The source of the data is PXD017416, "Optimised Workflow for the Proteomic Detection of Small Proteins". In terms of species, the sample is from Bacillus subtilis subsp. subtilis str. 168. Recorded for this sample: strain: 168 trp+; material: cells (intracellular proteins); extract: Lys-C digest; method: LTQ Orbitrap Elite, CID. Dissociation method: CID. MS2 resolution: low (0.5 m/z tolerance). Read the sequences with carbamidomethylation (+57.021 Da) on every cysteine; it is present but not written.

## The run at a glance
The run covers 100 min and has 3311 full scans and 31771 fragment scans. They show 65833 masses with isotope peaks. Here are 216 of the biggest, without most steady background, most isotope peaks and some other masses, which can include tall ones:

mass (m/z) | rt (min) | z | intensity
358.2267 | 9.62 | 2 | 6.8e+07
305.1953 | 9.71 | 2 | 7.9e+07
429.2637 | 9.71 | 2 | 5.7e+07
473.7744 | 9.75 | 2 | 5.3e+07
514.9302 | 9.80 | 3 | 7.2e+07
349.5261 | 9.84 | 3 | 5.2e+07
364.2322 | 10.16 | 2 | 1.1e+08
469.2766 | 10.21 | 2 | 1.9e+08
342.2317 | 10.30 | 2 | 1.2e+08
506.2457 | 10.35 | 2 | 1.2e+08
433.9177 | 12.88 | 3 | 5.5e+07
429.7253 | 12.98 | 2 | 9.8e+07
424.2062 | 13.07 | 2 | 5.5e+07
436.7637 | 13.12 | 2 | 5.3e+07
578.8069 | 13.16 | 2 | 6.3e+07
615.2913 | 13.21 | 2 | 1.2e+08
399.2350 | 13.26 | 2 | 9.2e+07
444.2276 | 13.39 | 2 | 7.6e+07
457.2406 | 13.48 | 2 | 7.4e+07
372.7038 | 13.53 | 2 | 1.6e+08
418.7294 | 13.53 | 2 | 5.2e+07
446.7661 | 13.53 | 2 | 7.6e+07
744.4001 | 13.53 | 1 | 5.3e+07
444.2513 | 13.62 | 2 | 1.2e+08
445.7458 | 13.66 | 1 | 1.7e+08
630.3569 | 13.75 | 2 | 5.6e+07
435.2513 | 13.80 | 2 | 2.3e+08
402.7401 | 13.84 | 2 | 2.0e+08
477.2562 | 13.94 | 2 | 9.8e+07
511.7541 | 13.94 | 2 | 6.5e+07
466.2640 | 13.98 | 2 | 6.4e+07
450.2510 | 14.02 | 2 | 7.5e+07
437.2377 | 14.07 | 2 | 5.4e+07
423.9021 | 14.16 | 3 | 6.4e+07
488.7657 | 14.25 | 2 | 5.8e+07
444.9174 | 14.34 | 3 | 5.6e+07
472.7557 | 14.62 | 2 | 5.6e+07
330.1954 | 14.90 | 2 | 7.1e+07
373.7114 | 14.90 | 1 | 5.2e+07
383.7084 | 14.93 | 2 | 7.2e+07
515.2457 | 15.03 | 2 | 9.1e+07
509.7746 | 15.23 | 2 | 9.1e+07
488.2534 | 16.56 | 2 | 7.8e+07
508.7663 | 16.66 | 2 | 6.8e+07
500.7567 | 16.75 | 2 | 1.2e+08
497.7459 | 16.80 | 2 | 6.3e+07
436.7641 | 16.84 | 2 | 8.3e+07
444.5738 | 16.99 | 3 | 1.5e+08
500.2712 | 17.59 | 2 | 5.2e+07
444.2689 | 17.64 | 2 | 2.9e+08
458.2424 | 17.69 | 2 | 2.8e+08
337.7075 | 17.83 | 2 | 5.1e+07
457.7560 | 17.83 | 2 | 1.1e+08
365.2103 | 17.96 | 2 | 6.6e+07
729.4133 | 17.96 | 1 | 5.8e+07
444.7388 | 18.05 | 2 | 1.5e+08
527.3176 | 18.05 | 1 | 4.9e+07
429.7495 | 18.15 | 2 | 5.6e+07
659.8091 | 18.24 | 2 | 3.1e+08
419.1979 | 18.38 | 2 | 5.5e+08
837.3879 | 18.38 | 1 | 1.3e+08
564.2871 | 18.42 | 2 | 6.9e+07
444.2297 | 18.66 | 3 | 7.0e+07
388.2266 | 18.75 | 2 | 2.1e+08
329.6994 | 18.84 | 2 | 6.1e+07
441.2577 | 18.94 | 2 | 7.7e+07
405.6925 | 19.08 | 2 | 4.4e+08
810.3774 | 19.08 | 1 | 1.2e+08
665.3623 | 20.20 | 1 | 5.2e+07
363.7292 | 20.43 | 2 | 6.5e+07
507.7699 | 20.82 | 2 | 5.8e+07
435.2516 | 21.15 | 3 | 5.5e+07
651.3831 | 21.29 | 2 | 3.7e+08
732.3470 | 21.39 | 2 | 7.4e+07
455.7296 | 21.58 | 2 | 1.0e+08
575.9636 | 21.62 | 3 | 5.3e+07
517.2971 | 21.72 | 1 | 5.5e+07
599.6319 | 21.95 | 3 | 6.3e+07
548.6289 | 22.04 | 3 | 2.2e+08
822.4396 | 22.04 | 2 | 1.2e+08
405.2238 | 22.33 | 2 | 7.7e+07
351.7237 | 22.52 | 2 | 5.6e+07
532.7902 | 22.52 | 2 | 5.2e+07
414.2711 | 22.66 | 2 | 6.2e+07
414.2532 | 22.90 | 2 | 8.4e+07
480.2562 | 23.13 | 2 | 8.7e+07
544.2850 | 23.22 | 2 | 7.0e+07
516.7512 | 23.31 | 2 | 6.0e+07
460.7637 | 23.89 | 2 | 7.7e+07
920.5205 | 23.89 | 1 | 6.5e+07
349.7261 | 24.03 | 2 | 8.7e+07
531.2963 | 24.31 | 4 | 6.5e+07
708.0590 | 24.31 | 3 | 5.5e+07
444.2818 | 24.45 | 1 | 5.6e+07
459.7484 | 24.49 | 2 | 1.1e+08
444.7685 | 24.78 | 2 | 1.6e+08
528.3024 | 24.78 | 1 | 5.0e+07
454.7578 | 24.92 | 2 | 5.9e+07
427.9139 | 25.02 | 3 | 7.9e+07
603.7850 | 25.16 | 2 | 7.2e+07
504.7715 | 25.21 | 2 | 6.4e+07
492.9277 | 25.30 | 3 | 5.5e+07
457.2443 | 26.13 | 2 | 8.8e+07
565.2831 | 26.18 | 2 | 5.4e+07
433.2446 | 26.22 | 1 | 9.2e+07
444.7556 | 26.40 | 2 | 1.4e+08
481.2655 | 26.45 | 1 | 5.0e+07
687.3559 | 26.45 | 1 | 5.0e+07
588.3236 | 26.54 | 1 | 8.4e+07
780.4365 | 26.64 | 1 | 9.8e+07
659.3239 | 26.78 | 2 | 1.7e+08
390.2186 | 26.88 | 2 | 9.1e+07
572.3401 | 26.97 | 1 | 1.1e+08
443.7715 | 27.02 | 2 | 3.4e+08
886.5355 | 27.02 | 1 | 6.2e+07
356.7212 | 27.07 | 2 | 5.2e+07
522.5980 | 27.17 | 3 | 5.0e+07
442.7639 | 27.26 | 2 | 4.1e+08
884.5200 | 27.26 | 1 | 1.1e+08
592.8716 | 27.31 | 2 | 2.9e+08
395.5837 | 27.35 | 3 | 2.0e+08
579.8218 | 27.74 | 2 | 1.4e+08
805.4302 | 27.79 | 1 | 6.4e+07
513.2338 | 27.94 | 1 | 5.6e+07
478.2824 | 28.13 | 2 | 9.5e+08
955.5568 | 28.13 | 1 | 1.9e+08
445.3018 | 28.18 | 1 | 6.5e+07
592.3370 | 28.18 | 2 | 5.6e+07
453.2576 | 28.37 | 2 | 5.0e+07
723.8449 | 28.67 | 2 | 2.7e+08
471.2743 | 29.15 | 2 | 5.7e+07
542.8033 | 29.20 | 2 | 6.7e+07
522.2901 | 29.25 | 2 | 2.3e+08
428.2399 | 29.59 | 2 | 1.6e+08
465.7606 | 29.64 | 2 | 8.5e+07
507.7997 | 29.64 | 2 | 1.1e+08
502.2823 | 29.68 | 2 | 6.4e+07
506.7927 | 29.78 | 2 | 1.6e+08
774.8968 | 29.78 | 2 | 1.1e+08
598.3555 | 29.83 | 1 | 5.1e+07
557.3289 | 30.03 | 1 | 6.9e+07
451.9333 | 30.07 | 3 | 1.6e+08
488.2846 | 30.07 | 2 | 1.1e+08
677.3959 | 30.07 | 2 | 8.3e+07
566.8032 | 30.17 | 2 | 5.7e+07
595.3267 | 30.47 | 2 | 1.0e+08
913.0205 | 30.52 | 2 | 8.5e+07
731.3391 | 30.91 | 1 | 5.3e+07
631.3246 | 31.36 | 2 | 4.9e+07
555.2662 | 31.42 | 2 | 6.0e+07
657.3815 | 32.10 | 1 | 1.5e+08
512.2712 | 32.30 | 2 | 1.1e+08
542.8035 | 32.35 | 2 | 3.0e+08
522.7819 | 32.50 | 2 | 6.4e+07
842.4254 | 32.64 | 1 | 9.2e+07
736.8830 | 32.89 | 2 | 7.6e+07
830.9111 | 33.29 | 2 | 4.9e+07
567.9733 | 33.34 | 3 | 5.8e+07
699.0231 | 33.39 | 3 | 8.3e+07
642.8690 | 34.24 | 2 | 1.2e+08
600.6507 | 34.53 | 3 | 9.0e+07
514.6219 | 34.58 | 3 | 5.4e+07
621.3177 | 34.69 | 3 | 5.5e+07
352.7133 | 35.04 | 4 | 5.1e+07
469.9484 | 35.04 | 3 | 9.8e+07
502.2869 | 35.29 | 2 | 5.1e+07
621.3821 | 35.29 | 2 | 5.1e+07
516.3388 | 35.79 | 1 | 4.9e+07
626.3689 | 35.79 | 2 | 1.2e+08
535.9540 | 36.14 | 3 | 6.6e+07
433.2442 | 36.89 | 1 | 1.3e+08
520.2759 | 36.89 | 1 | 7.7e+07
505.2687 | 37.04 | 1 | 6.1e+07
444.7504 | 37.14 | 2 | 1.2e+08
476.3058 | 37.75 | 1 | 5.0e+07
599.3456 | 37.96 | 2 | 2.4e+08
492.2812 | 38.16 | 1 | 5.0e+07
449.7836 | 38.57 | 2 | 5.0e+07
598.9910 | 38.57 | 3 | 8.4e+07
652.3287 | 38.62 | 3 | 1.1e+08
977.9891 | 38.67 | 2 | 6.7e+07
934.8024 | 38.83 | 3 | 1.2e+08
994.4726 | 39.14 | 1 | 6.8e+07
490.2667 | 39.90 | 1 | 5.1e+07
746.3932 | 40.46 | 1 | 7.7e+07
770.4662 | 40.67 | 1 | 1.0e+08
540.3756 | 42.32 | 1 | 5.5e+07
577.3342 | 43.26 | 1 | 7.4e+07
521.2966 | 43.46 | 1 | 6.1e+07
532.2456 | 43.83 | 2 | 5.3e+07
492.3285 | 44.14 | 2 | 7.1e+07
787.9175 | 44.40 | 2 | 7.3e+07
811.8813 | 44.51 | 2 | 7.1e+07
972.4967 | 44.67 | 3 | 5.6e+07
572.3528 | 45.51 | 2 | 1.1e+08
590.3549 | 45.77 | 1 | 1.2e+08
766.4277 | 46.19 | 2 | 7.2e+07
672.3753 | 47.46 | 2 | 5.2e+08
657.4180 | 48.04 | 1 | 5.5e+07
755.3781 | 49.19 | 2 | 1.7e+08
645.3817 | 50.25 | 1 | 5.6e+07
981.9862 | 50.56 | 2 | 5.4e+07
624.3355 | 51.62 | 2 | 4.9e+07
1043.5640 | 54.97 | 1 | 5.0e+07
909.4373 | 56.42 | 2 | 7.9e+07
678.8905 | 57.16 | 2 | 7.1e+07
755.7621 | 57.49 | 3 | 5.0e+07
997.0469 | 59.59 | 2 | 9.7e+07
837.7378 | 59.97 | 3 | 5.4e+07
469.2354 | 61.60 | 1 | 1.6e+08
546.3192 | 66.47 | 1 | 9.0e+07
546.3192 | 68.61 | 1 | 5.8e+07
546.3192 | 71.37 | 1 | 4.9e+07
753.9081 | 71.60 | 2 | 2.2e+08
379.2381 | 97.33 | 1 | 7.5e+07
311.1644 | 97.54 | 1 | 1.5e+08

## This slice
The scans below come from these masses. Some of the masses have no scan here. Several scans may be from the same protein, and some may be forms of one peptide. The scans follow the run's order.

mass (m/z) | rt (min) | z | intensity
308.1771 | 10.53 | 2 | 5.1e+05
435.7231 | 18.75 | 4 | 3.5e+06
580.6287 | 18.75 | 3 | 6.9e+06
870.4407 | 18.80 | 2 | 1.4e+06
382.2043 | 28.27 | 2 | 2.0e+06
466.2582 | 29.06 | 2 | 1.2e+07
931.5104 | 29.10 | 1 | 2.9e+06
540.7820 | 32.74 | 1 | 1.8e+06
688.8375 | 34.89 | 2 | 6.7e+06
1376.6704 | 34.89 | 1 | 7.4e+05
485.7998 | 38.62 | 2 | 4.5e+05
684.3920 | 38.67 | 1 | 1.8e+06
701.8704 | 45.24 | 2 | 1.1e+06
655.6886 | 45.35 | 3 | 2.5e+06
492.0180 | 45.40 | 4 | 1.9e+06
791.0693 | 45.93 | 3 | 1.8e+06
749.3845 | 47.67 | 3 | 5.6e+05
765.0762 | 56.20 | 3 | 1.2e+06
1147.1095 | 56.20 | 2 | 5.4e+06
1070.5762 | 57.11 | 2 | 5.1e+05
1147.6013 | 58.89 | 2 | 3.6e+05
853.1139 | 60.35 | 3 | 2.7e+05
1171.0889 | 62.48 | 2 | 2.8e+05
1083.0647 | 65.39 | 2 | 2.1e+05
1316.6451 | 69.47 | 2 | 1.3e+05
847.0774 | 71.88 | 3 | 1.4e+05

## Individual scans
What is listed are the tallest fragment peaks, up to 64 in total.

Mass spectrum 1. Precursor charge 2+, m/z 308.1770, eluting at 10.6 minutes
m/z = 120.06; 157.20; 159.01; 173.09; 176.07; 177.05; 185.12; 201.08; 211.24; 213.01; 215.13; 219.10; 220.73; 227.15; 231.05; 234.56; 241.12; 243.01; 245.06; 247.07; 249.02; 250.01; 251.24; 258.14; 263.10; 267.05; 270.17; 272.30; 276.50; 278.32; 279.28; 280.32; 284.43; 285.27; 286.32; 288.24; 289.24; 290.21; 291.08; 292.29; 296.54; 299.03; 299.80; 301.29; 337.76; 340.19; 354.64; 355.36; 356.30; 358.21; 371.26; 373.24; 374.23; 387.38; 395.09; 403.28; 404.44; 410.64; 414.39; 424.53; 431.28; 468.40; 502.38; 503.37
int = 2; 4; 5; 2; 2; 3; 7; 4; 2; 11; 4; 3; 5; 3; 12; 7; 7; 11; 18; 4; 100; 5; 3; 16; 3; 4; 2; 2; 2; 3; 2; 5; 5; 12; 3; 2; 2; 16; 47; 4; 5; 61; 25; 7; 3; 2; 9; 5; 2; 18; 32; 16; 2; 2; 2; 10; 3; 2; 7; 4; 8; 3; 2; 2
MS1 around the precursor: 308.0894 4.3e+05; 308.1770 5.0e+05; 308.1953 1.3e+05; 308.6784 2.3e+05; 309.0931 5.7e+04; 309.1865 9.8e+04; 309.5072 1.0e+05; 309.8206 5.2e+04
First choice: none found

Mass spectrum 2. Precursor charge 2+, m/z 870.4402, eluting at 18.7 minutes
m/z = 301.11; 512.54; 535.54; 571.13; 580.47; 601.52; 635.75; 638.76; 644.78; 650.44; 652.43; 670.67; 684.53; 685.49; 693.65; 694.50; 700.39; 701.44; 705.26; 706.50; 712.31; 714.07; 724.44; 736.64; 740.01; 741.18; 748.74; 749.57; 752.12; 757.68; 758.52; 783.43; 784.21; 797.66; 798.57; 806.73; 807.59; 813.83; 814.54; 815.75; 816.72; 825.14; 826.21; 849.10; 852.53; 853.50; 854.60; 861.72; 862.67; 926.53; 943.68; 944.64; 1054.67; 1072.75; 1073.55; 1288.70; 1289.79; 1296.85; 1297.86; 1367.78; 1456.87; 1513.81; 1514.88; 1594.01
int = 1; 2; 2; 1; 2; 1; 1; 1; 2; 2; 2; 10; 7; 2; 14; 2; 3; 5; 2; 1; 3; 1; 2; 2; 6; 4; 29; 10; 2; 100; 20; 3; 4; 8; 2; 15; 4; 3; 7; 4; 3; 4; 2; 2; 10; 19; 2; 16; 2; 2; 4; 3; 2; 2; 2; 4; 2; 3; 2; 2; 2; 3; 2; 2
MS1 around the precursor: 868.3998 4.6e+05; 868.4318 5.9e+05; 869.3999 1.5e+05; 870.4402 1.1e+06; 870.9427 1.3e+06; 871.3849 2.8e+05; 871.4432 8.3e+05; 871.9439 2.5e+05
First choice: LLPQSEEEITRCHK (0.99)
Protein: Fructose-1,6-bisphosphatase class 2 (glpX, Q03224)
Identified fragments:
b(6)-H2O 650.44
y(5)-NH3 684.53
y(5)-NH3 13C 685.49
y(5) 701.44
y(12)-H2O(2+) 748.74
y(12)(2+) 757.68
y(6) 814.54
precursor-H2O(2+) 861.72
y(7) 943.68
y(7) 13C 944.64
y(8) 1072.75
y(10) 1288.70
y(10) 13C 1289.79
b(11) 1296.85
b(11) 13C 1297.86
b(12) 1456.87
y(12) 1513.81
y(12) 13C 1514.88

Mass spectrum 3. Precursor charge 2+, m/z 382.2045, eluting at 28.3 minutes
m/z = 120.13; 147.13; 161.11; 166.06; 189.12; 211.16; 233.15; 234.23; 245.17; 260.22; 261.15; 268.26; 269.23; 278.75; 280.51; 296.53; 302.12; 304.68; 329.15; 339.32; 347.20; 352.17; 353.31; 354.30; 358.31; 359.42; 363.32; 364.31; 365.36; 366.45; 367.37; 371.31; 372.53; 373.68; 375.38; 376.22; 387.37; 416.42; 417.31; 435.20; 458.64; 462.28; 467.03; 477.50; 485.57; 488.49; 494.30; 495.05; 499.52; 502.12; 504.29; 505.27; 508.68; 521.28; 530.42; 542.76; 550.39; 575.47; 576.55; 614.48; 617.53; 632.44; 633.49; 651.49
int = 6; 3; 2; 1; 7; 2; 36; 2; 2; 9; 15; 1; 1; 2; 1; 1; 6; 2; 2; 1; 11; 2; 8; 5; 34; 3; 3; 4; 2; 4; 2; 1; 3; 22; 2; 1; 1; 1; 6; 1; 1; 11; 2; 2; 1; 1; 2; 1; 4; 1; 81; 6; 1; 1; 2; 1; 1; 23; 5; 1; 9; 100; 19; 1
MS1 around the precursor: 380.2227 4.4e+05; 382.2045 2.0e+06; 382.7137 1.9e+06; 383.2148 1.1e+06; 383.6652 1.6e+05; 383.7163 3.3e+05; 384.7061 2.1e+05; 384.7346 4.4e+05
First choice: MGLDLSK (0.99)
Protein: Fructose-1,6-bisphosphatase class 2 (glpX, Q03224)
Identified fragments:
y(1) 147.13
a(2) 161.11
b(2) 189.12
b(3) 302.12
y(3) 347.20
b(4) 417.31
y(4) 462.28
y(5) 575.47
y(5) 13C 576.55
b(6) 617.53
y(6) 632.44
y(6) 13C 633.49

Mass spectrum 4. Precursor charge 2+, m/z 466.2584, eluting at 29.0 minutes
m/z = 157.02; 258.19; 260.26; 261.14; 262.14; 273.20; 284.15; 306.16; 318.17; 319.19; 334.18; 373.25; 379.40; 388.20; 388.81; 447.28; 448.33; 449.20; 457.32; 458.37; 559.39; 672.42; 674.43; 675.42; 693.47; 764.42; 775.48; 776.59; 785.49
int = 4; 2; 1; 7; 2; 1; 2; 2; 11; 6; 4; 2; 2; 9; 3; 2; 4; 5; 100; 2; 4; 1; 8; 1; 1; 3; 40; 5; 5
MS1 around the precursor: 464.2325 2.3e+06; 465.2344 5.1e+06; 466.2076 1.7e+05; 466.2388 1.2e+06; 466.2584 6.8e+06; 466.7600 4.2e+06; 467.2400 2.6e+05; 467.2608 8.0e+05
First choice: GVTDGELLK (0.99)
Protein: Fructose-1,6-bisphosphatase class 2 (glpX, Q03224)
Identified fragments:
b(2) 157.02
b(3) 258.19
y(2) 260.26
y(7)(2+) 388.20
precursor-H2O(2+) 457.32
b(7) 672.42
y(6) 674.43
y(6) 13C 675.42
y(7) 775.48
y(7) 13C 776.59
b(8) 785.49

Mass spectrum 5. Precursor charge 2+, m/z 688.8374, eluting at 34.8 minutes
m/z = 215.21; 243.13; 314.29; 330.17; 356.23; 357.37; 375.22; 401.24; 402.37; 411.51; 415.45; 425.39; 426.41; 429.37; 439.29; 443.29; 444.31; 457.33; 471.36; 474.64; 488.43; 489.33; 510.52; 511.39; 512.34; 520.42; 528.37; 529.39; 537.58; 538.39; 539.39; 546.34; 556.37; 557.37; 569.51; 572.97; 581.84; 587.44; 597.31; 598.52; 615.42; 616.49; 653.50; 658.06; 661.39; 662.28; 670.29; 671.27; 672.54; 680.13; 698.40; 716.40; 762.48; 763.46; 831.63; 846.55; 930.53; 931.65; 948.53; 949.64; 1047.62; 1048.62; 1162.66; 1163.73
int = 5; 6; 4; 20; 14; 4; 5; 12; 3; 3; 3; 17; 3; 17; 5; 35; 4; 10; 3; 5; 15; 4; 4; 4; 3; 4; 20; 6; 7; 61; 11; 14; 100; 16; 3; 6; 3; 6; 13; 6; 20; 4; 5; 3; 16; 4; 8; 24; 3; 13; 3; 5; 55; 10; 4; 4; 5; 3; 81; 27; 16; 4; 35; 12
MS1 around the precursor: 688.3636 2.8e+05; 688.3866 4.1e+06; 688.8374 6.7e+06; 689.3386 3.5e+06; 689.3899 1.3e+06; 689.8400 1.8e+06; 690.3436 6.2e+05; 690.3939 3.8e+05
First choice: TLDVWTDGSTGPK (0.99)
Protein: DNA-directed RNA polymerase subunit alpha (rpoA, P20429)
Identified fragments:
b(2) 215.21
b(3) 330.17
a(4) 401.24
y(4) 402.37
b(4) 429.37
y(5)-H2O 471.36
y(5) 489.33
y(6)-H2O 528.37
y(6) 546.34
y(11)(2+) 581.84
a(5) 587.44
b(5)-H2O 597.31
b(5) 615.42
b(5) 13C 616.49
y(7) 661.39
y(7) 13C 662.28
precursor-H2O(2+) 680.13
b(6)-H2O 698.40
b(6) 716.40
y(8) 762.48
y(8) 13C 763.46
b(7) 831.63
y(9)-H2O 930.53
y(9)-H2O 13C 931.65
y(9) 948.53
y(9) 13C 949.64
y(10) 1047.62
y(11) 1162.66
y(11) 13C 1163.73

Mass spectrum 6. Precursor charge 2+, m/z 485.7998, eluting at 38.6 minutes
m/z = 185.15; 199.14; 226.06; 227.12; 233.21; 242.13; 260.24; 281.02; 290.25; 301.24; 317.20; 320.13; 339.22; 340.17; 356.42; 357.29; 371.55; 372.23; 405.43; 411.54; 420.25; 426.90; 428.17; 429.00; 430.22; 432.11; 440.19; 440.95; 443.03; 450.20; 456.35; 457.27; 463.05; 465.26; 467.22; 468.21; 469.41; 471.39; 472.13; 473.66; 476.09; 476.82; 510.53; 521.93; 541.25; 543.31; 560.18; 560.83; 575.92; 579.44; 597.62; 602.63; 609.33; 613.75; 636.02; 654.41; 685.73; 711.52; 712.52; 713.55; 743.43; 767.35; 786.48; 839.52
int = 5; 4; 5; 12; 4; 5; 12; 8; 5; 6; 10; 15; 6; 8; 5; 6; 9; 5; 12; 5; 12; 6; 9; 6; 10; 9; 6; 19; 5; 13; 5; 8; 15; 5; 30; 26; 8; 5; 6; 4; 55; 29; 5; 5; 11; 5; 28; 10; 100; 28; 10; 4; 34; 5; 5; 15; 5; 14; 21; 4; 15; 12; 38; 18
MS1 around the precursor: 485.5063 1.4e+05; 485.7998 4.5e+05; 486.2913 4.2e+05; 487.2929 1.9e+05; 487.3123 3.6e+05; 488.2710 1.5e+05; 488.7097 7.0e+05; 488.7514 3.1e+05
First choice: ALGGEIIGKL (0.99)
Protein: Fructose-1,6-bisphosphatase class 2 (glpX, Q03224)
Identified fragments:
b(2) 185.15
b(3) 242.13
y(2) 260.24
y(3) 317.20
b(9)(2+) 420.25
b(5) 428.17
y(4) 430.22
y(9)(2+) 450.20
precursor-H2O(2+) 476.82
b(6) 541.25
y(5) 543.31
b(7) 654.41
b(8) or y(7)-H2O 711.52
y(8) 786.48
b(9) 839.52

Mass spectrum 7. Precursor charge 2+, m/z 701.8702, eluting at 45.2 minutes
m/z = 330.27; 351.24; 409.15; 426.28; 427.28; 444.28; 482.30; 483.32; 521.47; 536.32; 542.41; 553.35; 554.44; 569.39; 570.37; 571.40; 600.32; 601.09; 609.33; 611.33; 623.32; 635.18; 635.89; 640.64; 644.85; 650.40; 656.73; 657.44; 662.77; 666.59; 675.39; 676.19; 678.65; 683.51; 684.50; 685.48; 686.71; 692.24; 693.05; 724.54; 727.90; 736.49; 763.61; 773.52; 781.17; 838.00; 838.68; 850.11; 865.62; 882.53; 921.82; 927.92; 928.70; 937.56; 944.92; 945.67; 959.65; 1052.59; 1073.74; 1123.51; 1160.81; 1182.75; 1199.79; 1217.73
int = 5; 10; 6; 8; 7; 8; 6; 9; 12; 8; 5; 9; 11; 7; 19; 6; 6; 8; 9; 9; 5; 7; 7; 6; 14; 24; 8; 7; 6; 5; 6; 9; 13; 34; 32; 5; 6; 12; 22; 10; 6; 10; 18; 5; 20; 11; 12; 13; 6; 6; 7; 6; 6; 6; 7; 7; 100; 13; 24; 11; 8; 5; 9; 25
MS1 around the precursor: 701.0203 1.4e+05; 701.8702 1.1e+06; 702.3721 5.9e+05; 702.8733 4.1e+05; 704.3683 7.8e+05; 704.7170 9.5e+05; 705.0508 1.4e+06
First choice: NAGSNPVIEGLFGK (0.99)
Protein: Uncharacterized symporter YodF (yodF, O34745)
Identified fragments:
b(4) 330.27
y(3) 351.24
b(5)-H2O 426.28
b(5) 444.28
y(5) 521.47
y(12)(2+) 609.33
b(7)-NH3 623.32
y(13)(2+) 644.85
y(6) 650.40
precursor-H2O(2+) 693.05
b(8)-NH3 736.49
y(7) 763.61
b(9)-NH3 865.62
b(9) 882.53
y(9) 959.65
b(11) 1052.59
y(10) 1073.74
y(11) 1160.81
b(12)-NH3 1182.75
b(12) or y(12)-H2O 1199.79
y(12) 1217.73

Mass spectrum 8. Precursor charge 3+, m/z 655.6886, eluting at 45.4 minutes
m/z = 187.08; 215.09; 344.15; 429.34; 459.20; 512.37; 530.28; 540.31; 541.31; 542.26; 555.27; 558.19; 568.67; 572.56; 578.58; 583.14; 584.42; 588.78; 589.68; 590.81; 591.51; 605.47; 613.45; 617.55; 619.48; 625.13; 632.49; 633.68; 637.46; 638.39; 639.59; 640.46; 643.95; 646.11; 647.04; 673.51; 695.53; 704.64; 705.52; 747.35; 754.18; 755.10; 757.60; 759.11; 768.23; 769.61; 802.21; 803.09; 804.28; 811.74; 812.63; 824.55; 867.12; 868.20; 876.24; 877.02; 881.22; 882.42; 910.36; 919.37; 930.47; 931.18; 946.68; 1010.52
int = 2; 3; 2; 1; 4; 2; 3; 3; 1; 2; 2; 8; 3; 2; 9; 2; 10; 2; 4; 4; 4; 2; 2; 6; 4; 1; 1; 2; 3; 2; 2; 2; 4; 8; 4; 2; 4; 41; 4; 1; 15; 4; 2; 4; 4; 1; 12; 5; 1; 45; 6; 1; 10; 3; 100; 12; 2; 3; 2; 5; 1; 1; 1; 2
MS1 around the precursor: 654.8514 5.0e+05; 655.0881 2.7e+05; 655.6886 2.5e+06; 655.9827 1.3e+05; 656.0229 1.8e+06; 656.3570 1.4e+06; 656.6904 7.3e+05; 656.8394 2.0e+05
First choice: DVEDVVATILNRERHAK (0.99)
Protein: Fructose-1,6-bisphosphatase class 2 (glpX, Q03224)
Identified fragments:
b(2) 215.09
b(3) 344.15
b(4) 459.20
a(5) 530.28
b(5)-H2O 540.31
b(5)-H2O 13C 541.31
b(5) 558.19
y(15)-H2O(3+) 578.58
y(15)(3+) 584.42
y(10)(2+) 619.48
y(12)(2+) 704.64
y(13)(2+) 754.18
y(14)(2+) 811.74
y(15)-H2O(2+) 867.12
y(15)(2+) 876.24

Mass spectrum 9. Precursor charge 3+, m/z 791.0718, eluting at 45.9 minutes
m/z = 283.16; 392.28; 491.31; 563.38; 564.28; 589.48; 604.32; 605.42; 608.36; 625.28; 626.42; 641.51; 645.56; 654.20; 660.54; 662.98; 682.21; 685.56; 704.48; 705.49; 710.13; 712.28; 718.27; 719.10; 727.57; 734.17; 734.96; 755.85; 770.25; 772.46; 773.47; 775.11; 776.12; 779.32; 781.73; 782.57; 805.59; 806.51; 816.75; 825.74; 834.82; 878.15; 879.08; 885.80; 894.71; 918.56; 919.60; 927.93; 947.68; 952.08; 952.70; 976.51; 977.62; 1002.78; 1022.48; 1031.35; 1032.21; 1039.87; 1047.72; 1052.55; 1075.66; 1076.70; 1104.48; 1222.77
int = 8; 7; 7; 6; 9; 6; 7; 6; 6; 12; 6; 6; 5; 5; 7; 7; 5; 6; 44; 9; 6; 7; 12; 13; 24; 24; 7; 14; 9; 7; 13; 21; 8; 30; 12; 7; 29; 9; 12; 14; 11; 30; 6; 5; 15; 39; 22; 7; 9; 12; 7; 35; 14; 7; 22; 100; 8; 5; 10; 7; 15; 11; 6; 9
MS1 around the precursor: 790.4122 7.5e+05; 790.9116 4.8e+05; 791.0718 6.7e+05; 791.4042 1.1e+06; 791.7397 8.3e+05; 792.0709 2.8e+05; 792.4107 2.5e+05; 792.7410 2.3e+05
First choice: YFGTDGVRGVANSELTPELAFK (0.99)
Protein: Phosphoglucosamine mutase (glmM, O34824)
Identified fragments:
a(2) 283.16
y(5)-H2O 589.48
y(11)(2+) 625.28
b(6) 641.51
y(12)(2+) 660.54
y(6) 704.48
y(6) 13C 705.49
y(13)(2+) 710.13
b(14)(2+) 727.57
b(15)-H2O(2+) 775.11
y(7) 805.59
y(7) 13C 806.51
y(15)(2+) 816.75
b(16)-H2O(2+) 825.74
b(16)(2+) 834.82
y(17)(2+) 894.71
y(8) 918.56
y(8) 13C 919.60
b(18)(2+) 947.68
y(18)(2+) 952.08
y(19)(2+) 1002.78
y(20)(2+) 1031.35
b(20)(2+) 1039.87
y(9) 1047.72
b(10) 1052.55

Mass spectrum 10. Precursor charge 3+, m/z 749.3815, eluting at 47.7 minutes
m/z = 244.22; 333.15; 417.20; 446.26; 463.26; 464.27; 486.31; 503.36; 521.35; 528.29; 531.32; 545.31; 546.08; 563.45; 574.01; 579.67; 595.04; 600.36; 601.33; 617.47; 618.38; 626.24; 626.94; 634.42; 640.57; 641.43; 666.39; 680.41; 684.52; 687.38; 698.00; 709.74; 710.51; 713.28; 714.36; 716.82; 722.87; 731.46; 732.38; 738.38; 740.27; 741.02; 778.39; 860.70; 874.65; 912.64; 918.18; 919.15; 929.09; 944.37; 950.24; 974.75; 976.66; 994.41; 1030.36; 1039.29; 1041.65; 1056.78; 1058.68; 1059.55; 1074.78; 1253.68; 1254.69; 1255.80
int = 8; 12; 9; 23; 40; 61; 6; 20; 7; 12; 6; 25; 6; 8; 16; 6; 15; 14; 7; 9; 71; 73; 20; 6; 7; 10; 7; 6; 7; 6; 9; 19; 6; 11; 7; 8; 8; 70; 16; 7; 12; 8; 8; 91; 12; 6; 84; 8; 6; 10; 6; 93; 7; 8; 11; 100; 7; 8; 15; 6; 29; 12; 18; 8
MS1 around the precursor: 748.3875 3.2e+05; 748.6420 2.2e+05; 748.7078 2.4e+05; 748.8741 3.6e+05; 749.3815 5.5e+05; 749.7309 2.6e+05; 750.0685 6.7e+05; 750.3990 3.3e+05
First choice: LPRPVGADLGLVNDYFEGGQ[Deamidated]K (0.80); something else (0.20)
Protein: Phosphoglucosamine mutase (glmM, O34824), if the peptide is right
Identified fragments:
y(3) 333.15
b(4)-H2O 446.26
b(4) 464.27
b(11)(2+) or b(5)-H2O 545.31
b(5) 563.45
b(12)(2+) 595.04
y(11)-H2O(2+) 626.94
y(6) 666.39
b(14)(2+) 709.74
b(17)(2+) 929.09
y(8) 944.37
b(10) 976.66

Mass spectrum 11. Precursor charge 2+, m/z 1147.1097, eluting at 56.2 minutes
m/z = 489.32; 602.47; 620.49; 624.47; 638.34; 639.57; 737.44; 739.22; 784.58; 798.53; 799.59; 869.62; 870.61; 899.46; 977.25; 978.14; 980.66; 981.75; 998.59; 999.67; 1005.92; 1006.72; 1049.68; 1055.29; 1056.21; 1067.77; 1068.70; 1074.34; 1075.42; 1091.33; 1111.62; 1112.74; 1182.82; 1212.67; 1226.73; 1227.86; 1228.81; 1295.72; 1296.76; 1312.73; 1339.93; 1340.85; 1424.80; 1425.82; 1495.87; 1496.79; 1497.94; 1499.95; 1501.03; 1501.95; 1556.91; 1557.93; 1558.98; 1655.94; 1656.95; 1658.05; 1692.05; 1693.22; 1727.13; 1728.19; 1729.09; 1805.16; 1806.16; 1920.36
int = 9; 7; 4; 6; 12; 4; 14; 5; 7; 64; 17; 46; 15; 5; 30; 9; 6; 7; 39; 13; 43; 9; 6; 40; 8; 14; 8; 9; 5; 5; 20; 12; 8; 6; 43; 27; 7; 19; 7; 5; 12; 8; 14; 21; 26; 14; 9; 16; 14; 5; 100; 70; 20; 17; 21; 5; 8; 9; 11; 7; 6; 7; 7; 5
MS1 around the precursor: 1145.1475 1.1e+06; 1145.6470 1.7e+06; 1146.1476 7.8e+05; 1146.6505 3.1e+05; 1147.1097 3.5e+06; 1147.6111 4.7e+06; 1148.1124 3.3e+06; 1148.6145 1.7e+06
First choice: IAVGPEAVGCIDIEAPVIDNLK (0.99)
Protein: Fructose-1,6-bisphosphatase class 2 (glpX, Q03224)
Identified fragments:
y(4) 489.32
y(5) 602.47
b(7)-H2O 620.49
b(7) 638.34
b(8) 737.44
y(7) 798.53
y(7) 13C 799.59
y(8) 869.62
y(8) 13C 870.61
y(18)(2+) 977.25
y(9)-H2O 980.66
y(9) 998.59
y(9) 13C 999.67
y(19)(2+) 1005.92
b(11)-H2O 1049.68
y(20)(2+) 1055.29
b(11) 1067.77
b(11) 13C 1068.70
y(10) 1111.62
y(10) 13C 1112.74
b(12) 1182.82
y(11) 1226.73
y(11) 13C 1227.86
b(13) 1295.72
b(13) 13C 1296.76
y(12) 1339.93
y(12) 13C 1340.85
b(14) 1424.80
b(15) 1495.87
b(15) 13C 1496.79
y(13) 1499.95
y(13) 13C 1501.03
y(14) 1556.91
y(14) 13C 1557.93
y(15) 1655.94
y(15) 13C 1656.95
b(17) 1692.05
b(17) 13C 1693.22
y(16) 1727.13
y(16) 13C 1728.19
b(18) 1805.16
b(18) 13C 1806.16

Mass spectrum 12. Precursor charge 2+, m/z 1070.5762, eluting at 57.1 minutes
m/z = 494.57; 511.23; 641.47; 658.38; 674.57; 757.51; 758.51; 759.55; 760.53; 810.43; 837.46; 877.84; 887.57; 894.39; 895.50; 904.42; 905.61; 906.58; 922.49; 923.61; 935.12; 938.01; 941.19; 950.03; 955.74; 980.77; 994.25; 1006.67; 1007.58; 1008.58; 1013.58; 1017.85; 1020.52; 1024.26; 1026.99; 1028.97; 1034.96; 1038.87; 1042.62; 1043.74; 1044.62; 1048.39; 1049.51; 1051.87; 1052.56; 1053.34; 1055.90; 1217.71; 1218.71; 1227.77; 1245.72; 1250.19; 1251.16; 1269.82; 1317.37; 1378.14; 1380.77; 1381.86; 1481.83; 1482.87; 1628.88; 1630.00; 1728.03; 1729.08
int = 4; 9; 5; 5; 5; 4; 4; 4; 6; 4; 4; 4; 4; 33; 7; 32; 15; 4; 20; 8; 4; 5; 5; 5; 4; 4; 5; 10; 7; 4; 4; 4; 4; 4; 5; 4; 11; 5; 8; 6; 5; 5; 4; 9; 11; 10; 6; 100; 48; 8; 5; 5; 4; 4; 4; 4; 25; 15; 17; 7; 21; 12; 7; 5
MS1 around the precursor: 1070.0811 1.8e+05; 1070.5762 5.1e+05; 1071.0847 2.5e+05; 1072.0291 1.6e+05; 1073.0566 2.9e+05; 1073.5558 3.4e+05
First choice: GQIIVFTYPLIGNYGINEK picked at isotope +1 (0.90)
Protein: Carbamoyl phosphate synthase arginine-specific small chain (carA, P36838)
Identified fragments:
b(5) 511.23
b(6)-NH3 641.47
b(6) 658.38
y(7) 837.46
y(8) 894.39
y(8) 13C 895.50
b(8)-H2O 904.42
b(8) 922.49
b(8) 13C 923.61
y(11) 1217.71
y(11) 13C 1218.71
b(11)-H2O 1227.77
b(11) 1245.72
y(12) 1380.77
y(12) 13C 1381.86
y(13) 1481.83
y(13) 13C 1482.87
y(14) 1628.88
y(14) 13C 1630.00
y(15) 1728.03
y(15) 13C 1729.08

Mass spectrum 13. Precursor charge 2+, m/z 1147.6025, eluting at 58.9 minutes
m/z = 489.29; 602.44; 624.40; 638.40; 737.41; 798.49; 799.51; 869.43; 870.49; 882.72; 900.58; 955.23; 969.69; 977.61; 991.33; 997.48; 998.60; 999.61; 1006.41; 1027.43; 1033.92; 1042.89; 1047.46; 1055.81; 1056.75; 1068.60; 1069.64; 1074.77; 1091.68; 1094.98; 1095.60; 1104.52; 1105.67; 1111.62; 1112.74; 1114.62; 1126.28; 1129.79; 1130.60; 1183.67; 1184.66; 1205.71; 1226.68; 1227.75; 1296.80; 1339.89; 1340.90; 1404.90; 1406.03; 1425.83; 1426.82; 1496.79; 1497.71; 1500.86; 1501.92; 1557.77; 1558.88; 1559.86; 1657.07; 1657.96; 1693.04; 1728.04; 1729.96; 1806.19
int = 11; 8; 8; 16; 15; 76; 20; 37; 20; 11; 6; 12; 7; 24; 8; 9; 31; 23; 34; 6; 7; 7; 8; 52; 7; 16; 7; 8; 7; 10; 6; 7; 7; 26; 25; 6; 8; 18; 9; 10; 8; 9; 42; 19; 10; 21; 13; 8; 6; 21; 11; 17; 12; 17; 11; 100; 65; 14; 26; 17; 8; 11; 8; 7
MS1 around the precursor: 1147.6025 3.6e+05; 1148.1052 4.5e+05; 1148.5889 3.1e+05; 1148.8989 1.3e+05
First choice: no peptide assigned

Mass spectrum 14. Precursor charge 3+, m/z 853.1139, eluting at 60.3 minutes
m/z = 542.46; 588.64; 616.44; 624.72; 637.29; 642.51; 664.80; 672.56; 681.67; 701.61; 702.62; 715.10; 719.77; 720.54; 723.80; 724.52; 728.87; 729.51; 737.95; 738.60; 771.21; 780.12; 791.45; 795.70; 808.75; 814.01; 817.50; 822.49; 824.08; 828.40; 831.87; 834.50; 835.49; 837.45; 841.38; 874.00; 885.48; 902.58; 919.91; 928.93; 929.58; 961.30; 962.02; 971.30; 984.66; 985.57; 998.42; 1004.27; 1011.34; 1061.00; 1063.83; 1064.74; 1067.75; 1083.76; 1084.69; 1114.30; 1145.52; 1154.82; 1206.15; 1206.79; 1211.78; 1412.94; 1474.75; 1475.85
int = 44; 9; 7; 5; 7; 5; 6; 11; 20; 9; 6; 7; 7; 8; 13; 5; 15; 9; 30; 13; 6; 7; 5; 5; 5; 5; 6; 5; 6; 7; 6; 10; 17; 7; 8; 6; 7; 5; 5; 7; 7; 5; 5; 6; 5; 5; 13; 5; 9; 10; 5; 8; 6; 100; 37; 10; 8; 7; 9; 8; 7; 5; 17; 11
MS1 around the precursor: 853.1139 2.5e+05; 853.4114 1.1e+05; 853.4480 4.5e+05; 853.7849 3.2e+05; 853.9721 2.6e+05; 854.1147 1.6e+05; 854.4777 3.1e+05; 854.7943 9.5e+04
First choice: FDHTGVDILFGSGGAPEGVLSAVALK (0.90)
Protein: Fructose-1,6-bisphosphatase class 2 (glpX, Q03224)
Identified fragments:
y(11)(2+) 542.46
y(6) 588.64
y(7) 701.61
b(15)-H2O(2+) 728.87
b(15)(2+) 737.95
b(8) 885.48
b(19)(2+) 928.93
b(20)(2+) 985.57
b(9) 998.42
b(22)(2+) 1064.74
y(11) 1083.76
y(11) 13C 1084.69
b(23)(2+) 1114.30
b(10) 1145.52
y(12) 1154.82
y(13) 1211.78
y(16) 1412.94
b(15) 1474.75
b(15) 13C 1475.85

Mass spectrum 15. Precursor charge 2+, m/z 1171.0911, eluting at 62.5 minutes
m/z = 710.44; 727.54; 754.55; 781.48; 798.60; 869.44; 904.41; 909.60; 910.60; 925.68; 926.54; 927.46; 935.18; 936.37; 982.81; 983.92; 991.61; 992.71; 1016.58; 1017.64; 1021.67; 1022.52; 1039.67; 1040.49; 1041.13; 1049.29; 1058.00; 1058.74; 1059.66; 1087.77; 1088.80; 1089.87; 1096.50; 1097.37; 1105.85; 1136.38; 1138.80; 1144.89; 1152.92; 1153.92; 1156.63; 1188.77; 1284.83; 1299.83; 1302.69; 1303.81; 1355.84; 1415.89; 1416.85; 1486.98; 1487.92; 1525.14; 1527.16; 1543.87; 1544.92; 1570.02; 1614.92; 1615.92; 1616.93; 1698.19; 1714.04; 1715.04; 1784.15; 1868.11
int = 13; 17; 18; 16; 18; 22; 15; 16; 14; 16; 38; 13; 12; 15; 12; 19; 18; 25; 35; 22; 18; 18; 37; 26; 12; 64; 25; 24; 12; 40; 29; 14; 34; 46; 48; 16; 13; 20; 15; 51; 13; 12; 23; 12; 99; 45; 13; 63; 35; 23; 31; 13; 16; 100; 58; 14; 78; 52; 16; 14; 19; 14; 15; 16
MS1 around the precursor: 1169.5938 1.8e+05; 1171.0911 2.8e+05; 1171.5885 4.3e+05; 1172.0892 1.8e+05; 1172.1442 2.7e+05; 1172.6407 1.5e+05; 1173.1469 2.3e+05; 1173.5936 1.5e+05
First choice: LINDGDVAGAINTAFDHTGVDIL (0.99)
Protein: Fructose-1,6-bisphosphatase class 2 (glpX, Q03224)
Identified fragments:
b(7)-NH3 710.44
b(7) 727.54
y(7) 754.55
b(8)-NH3 781.48
b(8) 798.60
y(8) 869.44
b(10)-NH3 909.60
b(10) 926.54
b(10) 13C 927.46
b(20)(2+) 991.61
y(9) 1016.58
y(9) 13C 1017.64
b(11)-H2O 1021.67
b(11) 1039.67
b(11) 13C 1040.49
b(21)(2+) or y(21)-H2O(2+) 1049.29
y(10) 1087.77
y(10) 13C 1088.80
b(22)(2+) or y(22)-H2O(2+) 1105.85
y(11) 1188.77
y(12) 1302.69
y(12) 13C 1303.81
y(13) 1415.89
y(13) 13C 1416.85
y(14) 1486.98
y(15) 1543.87
y(15) 13C 1544.92
y(16) 1614.92
y(16) 13C 1615.92
y(17) 1714.04
y(17) 13C 1715.04

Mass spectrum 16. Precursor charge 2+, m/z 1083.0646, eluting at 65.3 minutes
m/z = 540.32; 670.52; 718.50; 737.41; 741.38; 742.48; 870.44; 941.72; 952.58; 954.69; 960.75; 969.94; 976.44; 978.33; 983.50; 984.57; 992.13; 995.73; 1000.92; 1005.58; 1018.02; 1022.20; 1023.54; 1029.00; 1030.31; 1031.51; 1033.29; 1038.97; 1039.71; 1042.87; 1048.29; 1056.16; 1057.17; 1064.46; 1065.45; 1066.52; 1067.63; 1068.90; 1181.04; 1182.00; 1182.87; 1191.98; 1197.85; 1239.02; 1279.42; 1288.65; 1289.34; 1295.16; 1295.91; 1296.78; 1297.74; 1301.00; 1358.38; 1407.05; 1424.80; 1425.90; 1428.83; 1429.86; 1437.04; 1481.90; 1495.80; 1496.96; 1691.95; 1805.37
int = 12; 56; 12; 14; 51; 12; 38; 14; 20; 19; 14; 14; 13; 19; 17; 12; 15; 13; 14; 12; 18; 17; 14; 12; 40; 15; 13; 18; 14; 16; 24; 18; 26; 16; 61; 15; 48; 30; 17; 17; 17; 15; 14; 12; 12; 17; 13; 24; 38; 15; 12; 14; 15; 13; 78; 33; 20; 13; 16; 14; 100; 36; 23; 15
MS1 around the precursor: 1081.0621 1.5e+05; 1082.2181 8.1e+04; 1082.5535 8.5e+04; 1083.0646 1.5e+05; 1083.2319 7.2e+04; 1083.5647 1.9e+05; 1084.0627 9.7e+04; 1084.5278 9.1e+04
Compared with scan 11, the neutral mass is about 128.09 Da lighter. Shared peaks include that scan's b(8), b(11), b(13), b(14), b(15) and b(17). Moved by the same mass: that scan's y(7) to 670.52 (y(6) here), y(8) to 741.38 (y(7) here), y(9) to 870.44 (y(8) here), y(10) to 983.50 (y(9) here), y(14) to 1428.83 (y(13) here).
First choice: IAVGPEAVGCIDIEAPVIDNL (0.90)
Protein: Fructose-1,6-bisphosphatase class 2 (glpX, Q03224)
Identified fragments:
y(6) 670.52
b(8) 737.41
y(7) 741.38
y(7) 13C 742.48
y(8) 870.44
b(10) 954.69
y(9) 983.50
y(9) 13C 984.57
b(11) 1067.63
b(13) 1295.91
b(13) 13C 1296.78
b(14) 1424.80
b(14) 13C 1425.90
y(13) 1428.83
y(13) 13C 1429.86
b(15) 1495.80
b(15) 13C 1496.96
b(17) 1691.95

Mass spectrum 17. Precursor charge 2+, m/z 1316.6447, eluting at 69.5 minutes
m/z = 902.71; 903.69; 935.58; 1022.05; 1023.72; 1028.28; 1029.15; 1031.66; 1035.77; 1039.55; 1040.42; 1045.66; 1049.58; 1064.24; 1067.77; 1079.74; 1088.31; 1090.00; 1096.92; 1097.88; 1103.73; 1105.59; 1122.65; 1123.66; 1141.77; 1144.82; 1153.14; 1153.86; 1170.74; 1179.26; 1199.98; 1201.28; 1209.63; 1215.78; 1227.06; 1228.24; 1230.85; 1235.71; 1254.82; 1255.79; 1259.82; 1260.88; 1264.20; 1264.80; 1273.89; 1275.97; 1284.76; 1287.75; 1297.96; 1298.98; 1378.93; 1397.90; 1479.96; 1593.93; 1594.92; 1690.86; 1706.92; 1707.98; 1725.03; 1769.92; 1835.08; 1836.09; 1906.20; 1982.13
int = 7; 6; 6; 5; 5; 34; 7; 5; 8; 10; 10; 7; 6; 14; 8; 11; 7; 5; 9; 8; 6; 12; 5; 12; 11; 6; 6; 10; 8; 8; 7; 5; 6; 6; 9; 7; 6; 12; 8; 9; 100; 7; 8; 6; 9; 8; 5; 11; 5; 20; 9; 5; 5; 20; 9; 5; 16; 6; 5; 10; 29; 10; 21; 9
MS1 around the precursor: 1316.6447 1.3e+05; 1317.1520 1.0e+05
Compared with scan 15, the neutral mass is about 291.11 Da heavier. Recurring here: scan 15's b(11). Moved by the same mass: scan 15's y(7) to 1045.66 (y(10) here), y(10) to 1378.93 (y(13) here), y(11) to 1479.96 (y(14) here), y(12) to 1593.93 (y(15) here), y(13) to 1706.92 (y(16) here).
First choice: LINDGDVAGAINTAFDHTGVDILFGS (0.99)
Protein: Fructose-1,6-bisphosphatase class 2 (glpX, Q03224)
Identified fragments:
b(11) 1039.55
y(10) 1045.66
b(12) 1153.86
b(13) 1254.82
y(25)(2+) 1259.82
y(13) 1378.93
y(14) 1479.96
y(15) 1593.93
y(15) 13C 1594.92
y(16) 1706.92
b(17) 1725.03
y(18) 1835.08
y(18) 13C 1836.09
y(19) 1906.20
b(20) 1982.13

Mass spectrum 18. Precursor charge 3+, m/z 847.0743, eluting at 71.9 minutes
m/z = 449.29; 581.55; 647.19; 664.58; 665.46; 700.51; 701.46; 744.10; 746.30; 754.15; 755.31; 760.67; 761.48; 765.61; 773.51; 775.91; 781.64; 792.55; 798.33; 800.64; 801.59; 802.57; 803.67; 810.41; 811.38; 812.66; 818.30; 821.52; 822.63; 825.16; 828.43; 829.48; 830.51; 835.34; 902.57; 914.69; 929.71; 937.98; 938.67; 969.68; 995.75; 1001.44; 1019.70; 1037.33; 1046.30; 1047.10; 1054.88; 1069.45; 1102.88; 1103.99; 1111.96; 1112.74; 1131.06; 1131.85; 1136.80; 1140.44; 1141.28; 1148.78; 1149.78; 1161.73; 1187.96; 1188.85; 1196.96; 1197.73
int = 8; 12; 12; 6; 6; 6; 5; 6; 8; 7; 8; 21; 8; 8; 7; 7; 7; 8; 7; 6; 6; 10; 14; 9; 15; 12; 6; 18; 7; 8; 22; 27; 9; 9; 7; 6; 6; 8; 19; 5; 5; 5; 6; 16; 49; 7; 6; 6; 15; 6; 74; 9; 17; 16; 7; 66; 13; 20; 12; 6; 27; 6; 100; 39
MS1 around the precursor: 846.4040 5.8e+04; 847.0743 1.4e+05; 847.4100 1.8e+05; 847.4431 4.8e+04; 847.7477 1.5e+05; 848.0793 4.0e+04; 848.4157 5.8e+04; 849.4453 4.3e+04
First choice: ELCDEYVNRIVEVVRSEMGLE (0.99)
Protein: Phosphoglucosamine mutase (glmM, O34824)
Identified fragments:
y(4) 449.29
b(5) or b(10)(2+) 647.19
b(6) 810.41
y(7) 821.52
y(7) 13C 822.63
y(8)-H2O 902.57
y(9) 1019.70
b(17)-H2O(2+) 1037.33
b(17)(2+) 1046.30
b(18)-H2O(2+) 1102.88
b(18)(2+) 1111.96
b(19)(2+) 1140.44
y(10) 1148.78
y(10) 13C 1149.78
b(20)-H2O(2+) 1187.96
b(20)(2+) 1196.96

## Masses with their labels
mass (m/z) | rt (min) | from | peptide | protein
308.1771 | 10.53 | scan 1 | no label | -
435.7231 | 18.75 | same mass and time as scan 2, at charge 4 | LLPQSEEEITRCHK | glpX
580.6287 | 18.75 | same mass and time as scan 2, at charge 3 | LLPQSEEEITRCHK | glpX
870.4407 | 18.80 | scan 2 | LLPQSEEEITRCHK | glpX
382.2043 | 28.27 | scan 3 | MGLDLSK | glpX
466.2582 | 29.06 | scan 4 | GVTDGELLK | glpX
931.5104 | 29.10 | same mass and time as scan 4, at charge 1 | GVTDGELLK | glpX
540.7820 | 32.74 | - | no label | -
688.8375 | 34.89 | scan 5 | TLDVWTDGSTGPK | rpoA
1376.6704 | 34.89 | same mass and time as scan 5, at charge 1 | TLDVWTDGSTGPK | rpoA
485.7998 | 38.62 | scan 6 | ALGGEIIGKL | glpX
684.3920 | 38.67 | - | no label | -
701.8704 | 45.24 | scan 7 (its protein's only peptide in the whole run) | NAGSNPVIEGLFGK | yodF (rests on one peptide)
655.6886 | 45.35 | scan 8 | DVEDVVATILNRERHAK | glpX
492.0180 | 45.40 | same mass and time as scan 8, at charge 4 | DVEDVVATILNRERHAK | glpX
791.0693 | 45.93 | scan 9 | YFGTDGVRGVANSELTPELAFK | glmM
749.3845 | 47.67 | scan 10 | LPRPVGADLGLVNDYFEGGQ[Deamidated]K (uncertain) | glmM, if the peptide is right
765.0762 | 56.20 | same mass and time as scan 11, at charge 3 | IAVGPEAVGCIDIEAPVIDNLK | glpX
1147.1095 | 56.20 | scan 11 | IAVGPEAVGCIDIEAPVIDNLK | glpX
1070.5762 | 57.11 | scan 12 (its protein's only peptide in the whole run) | GQIIVFTYPLIGNYGINEK picked at isotope +1 | carA (rests on one peptide)
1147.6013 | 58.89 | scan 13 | no label | -
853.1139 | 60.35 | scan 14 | FDHTGVDILFGSGGAPEGVLSAVALK | glpX
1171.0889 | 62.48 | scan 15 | LINDGDVAGAINTAFDHTGVDIL | glpX
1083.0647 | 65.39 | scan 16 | IAVGPEAVGCIDIEAPVIDNL | glpX
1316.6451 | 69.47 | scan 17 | LINDGDVAGAINTAFDHTGVDILFGS | glpX
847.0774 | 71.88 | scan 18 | ELCDEYVNRIVEVVRSEMGLE | glmM

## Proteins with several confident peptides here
- Scans 2, 3, 4, 6, 8, 11, 14, 15, 16 and 17: 10 peptides of Fructose-1,6-bisphosphatase class 2 (glpX, Q03224). These scans cover residues 123-144, 153-169, 183-252 and 271-279 of its 321 residues.
- Scans 9 and 18: 2 peptides of Phosphoglucosamine mutase (glmM, O34824). These scans cover residues 4-25 and 428-448 of its 448 residues. Scan 10 may belong here too.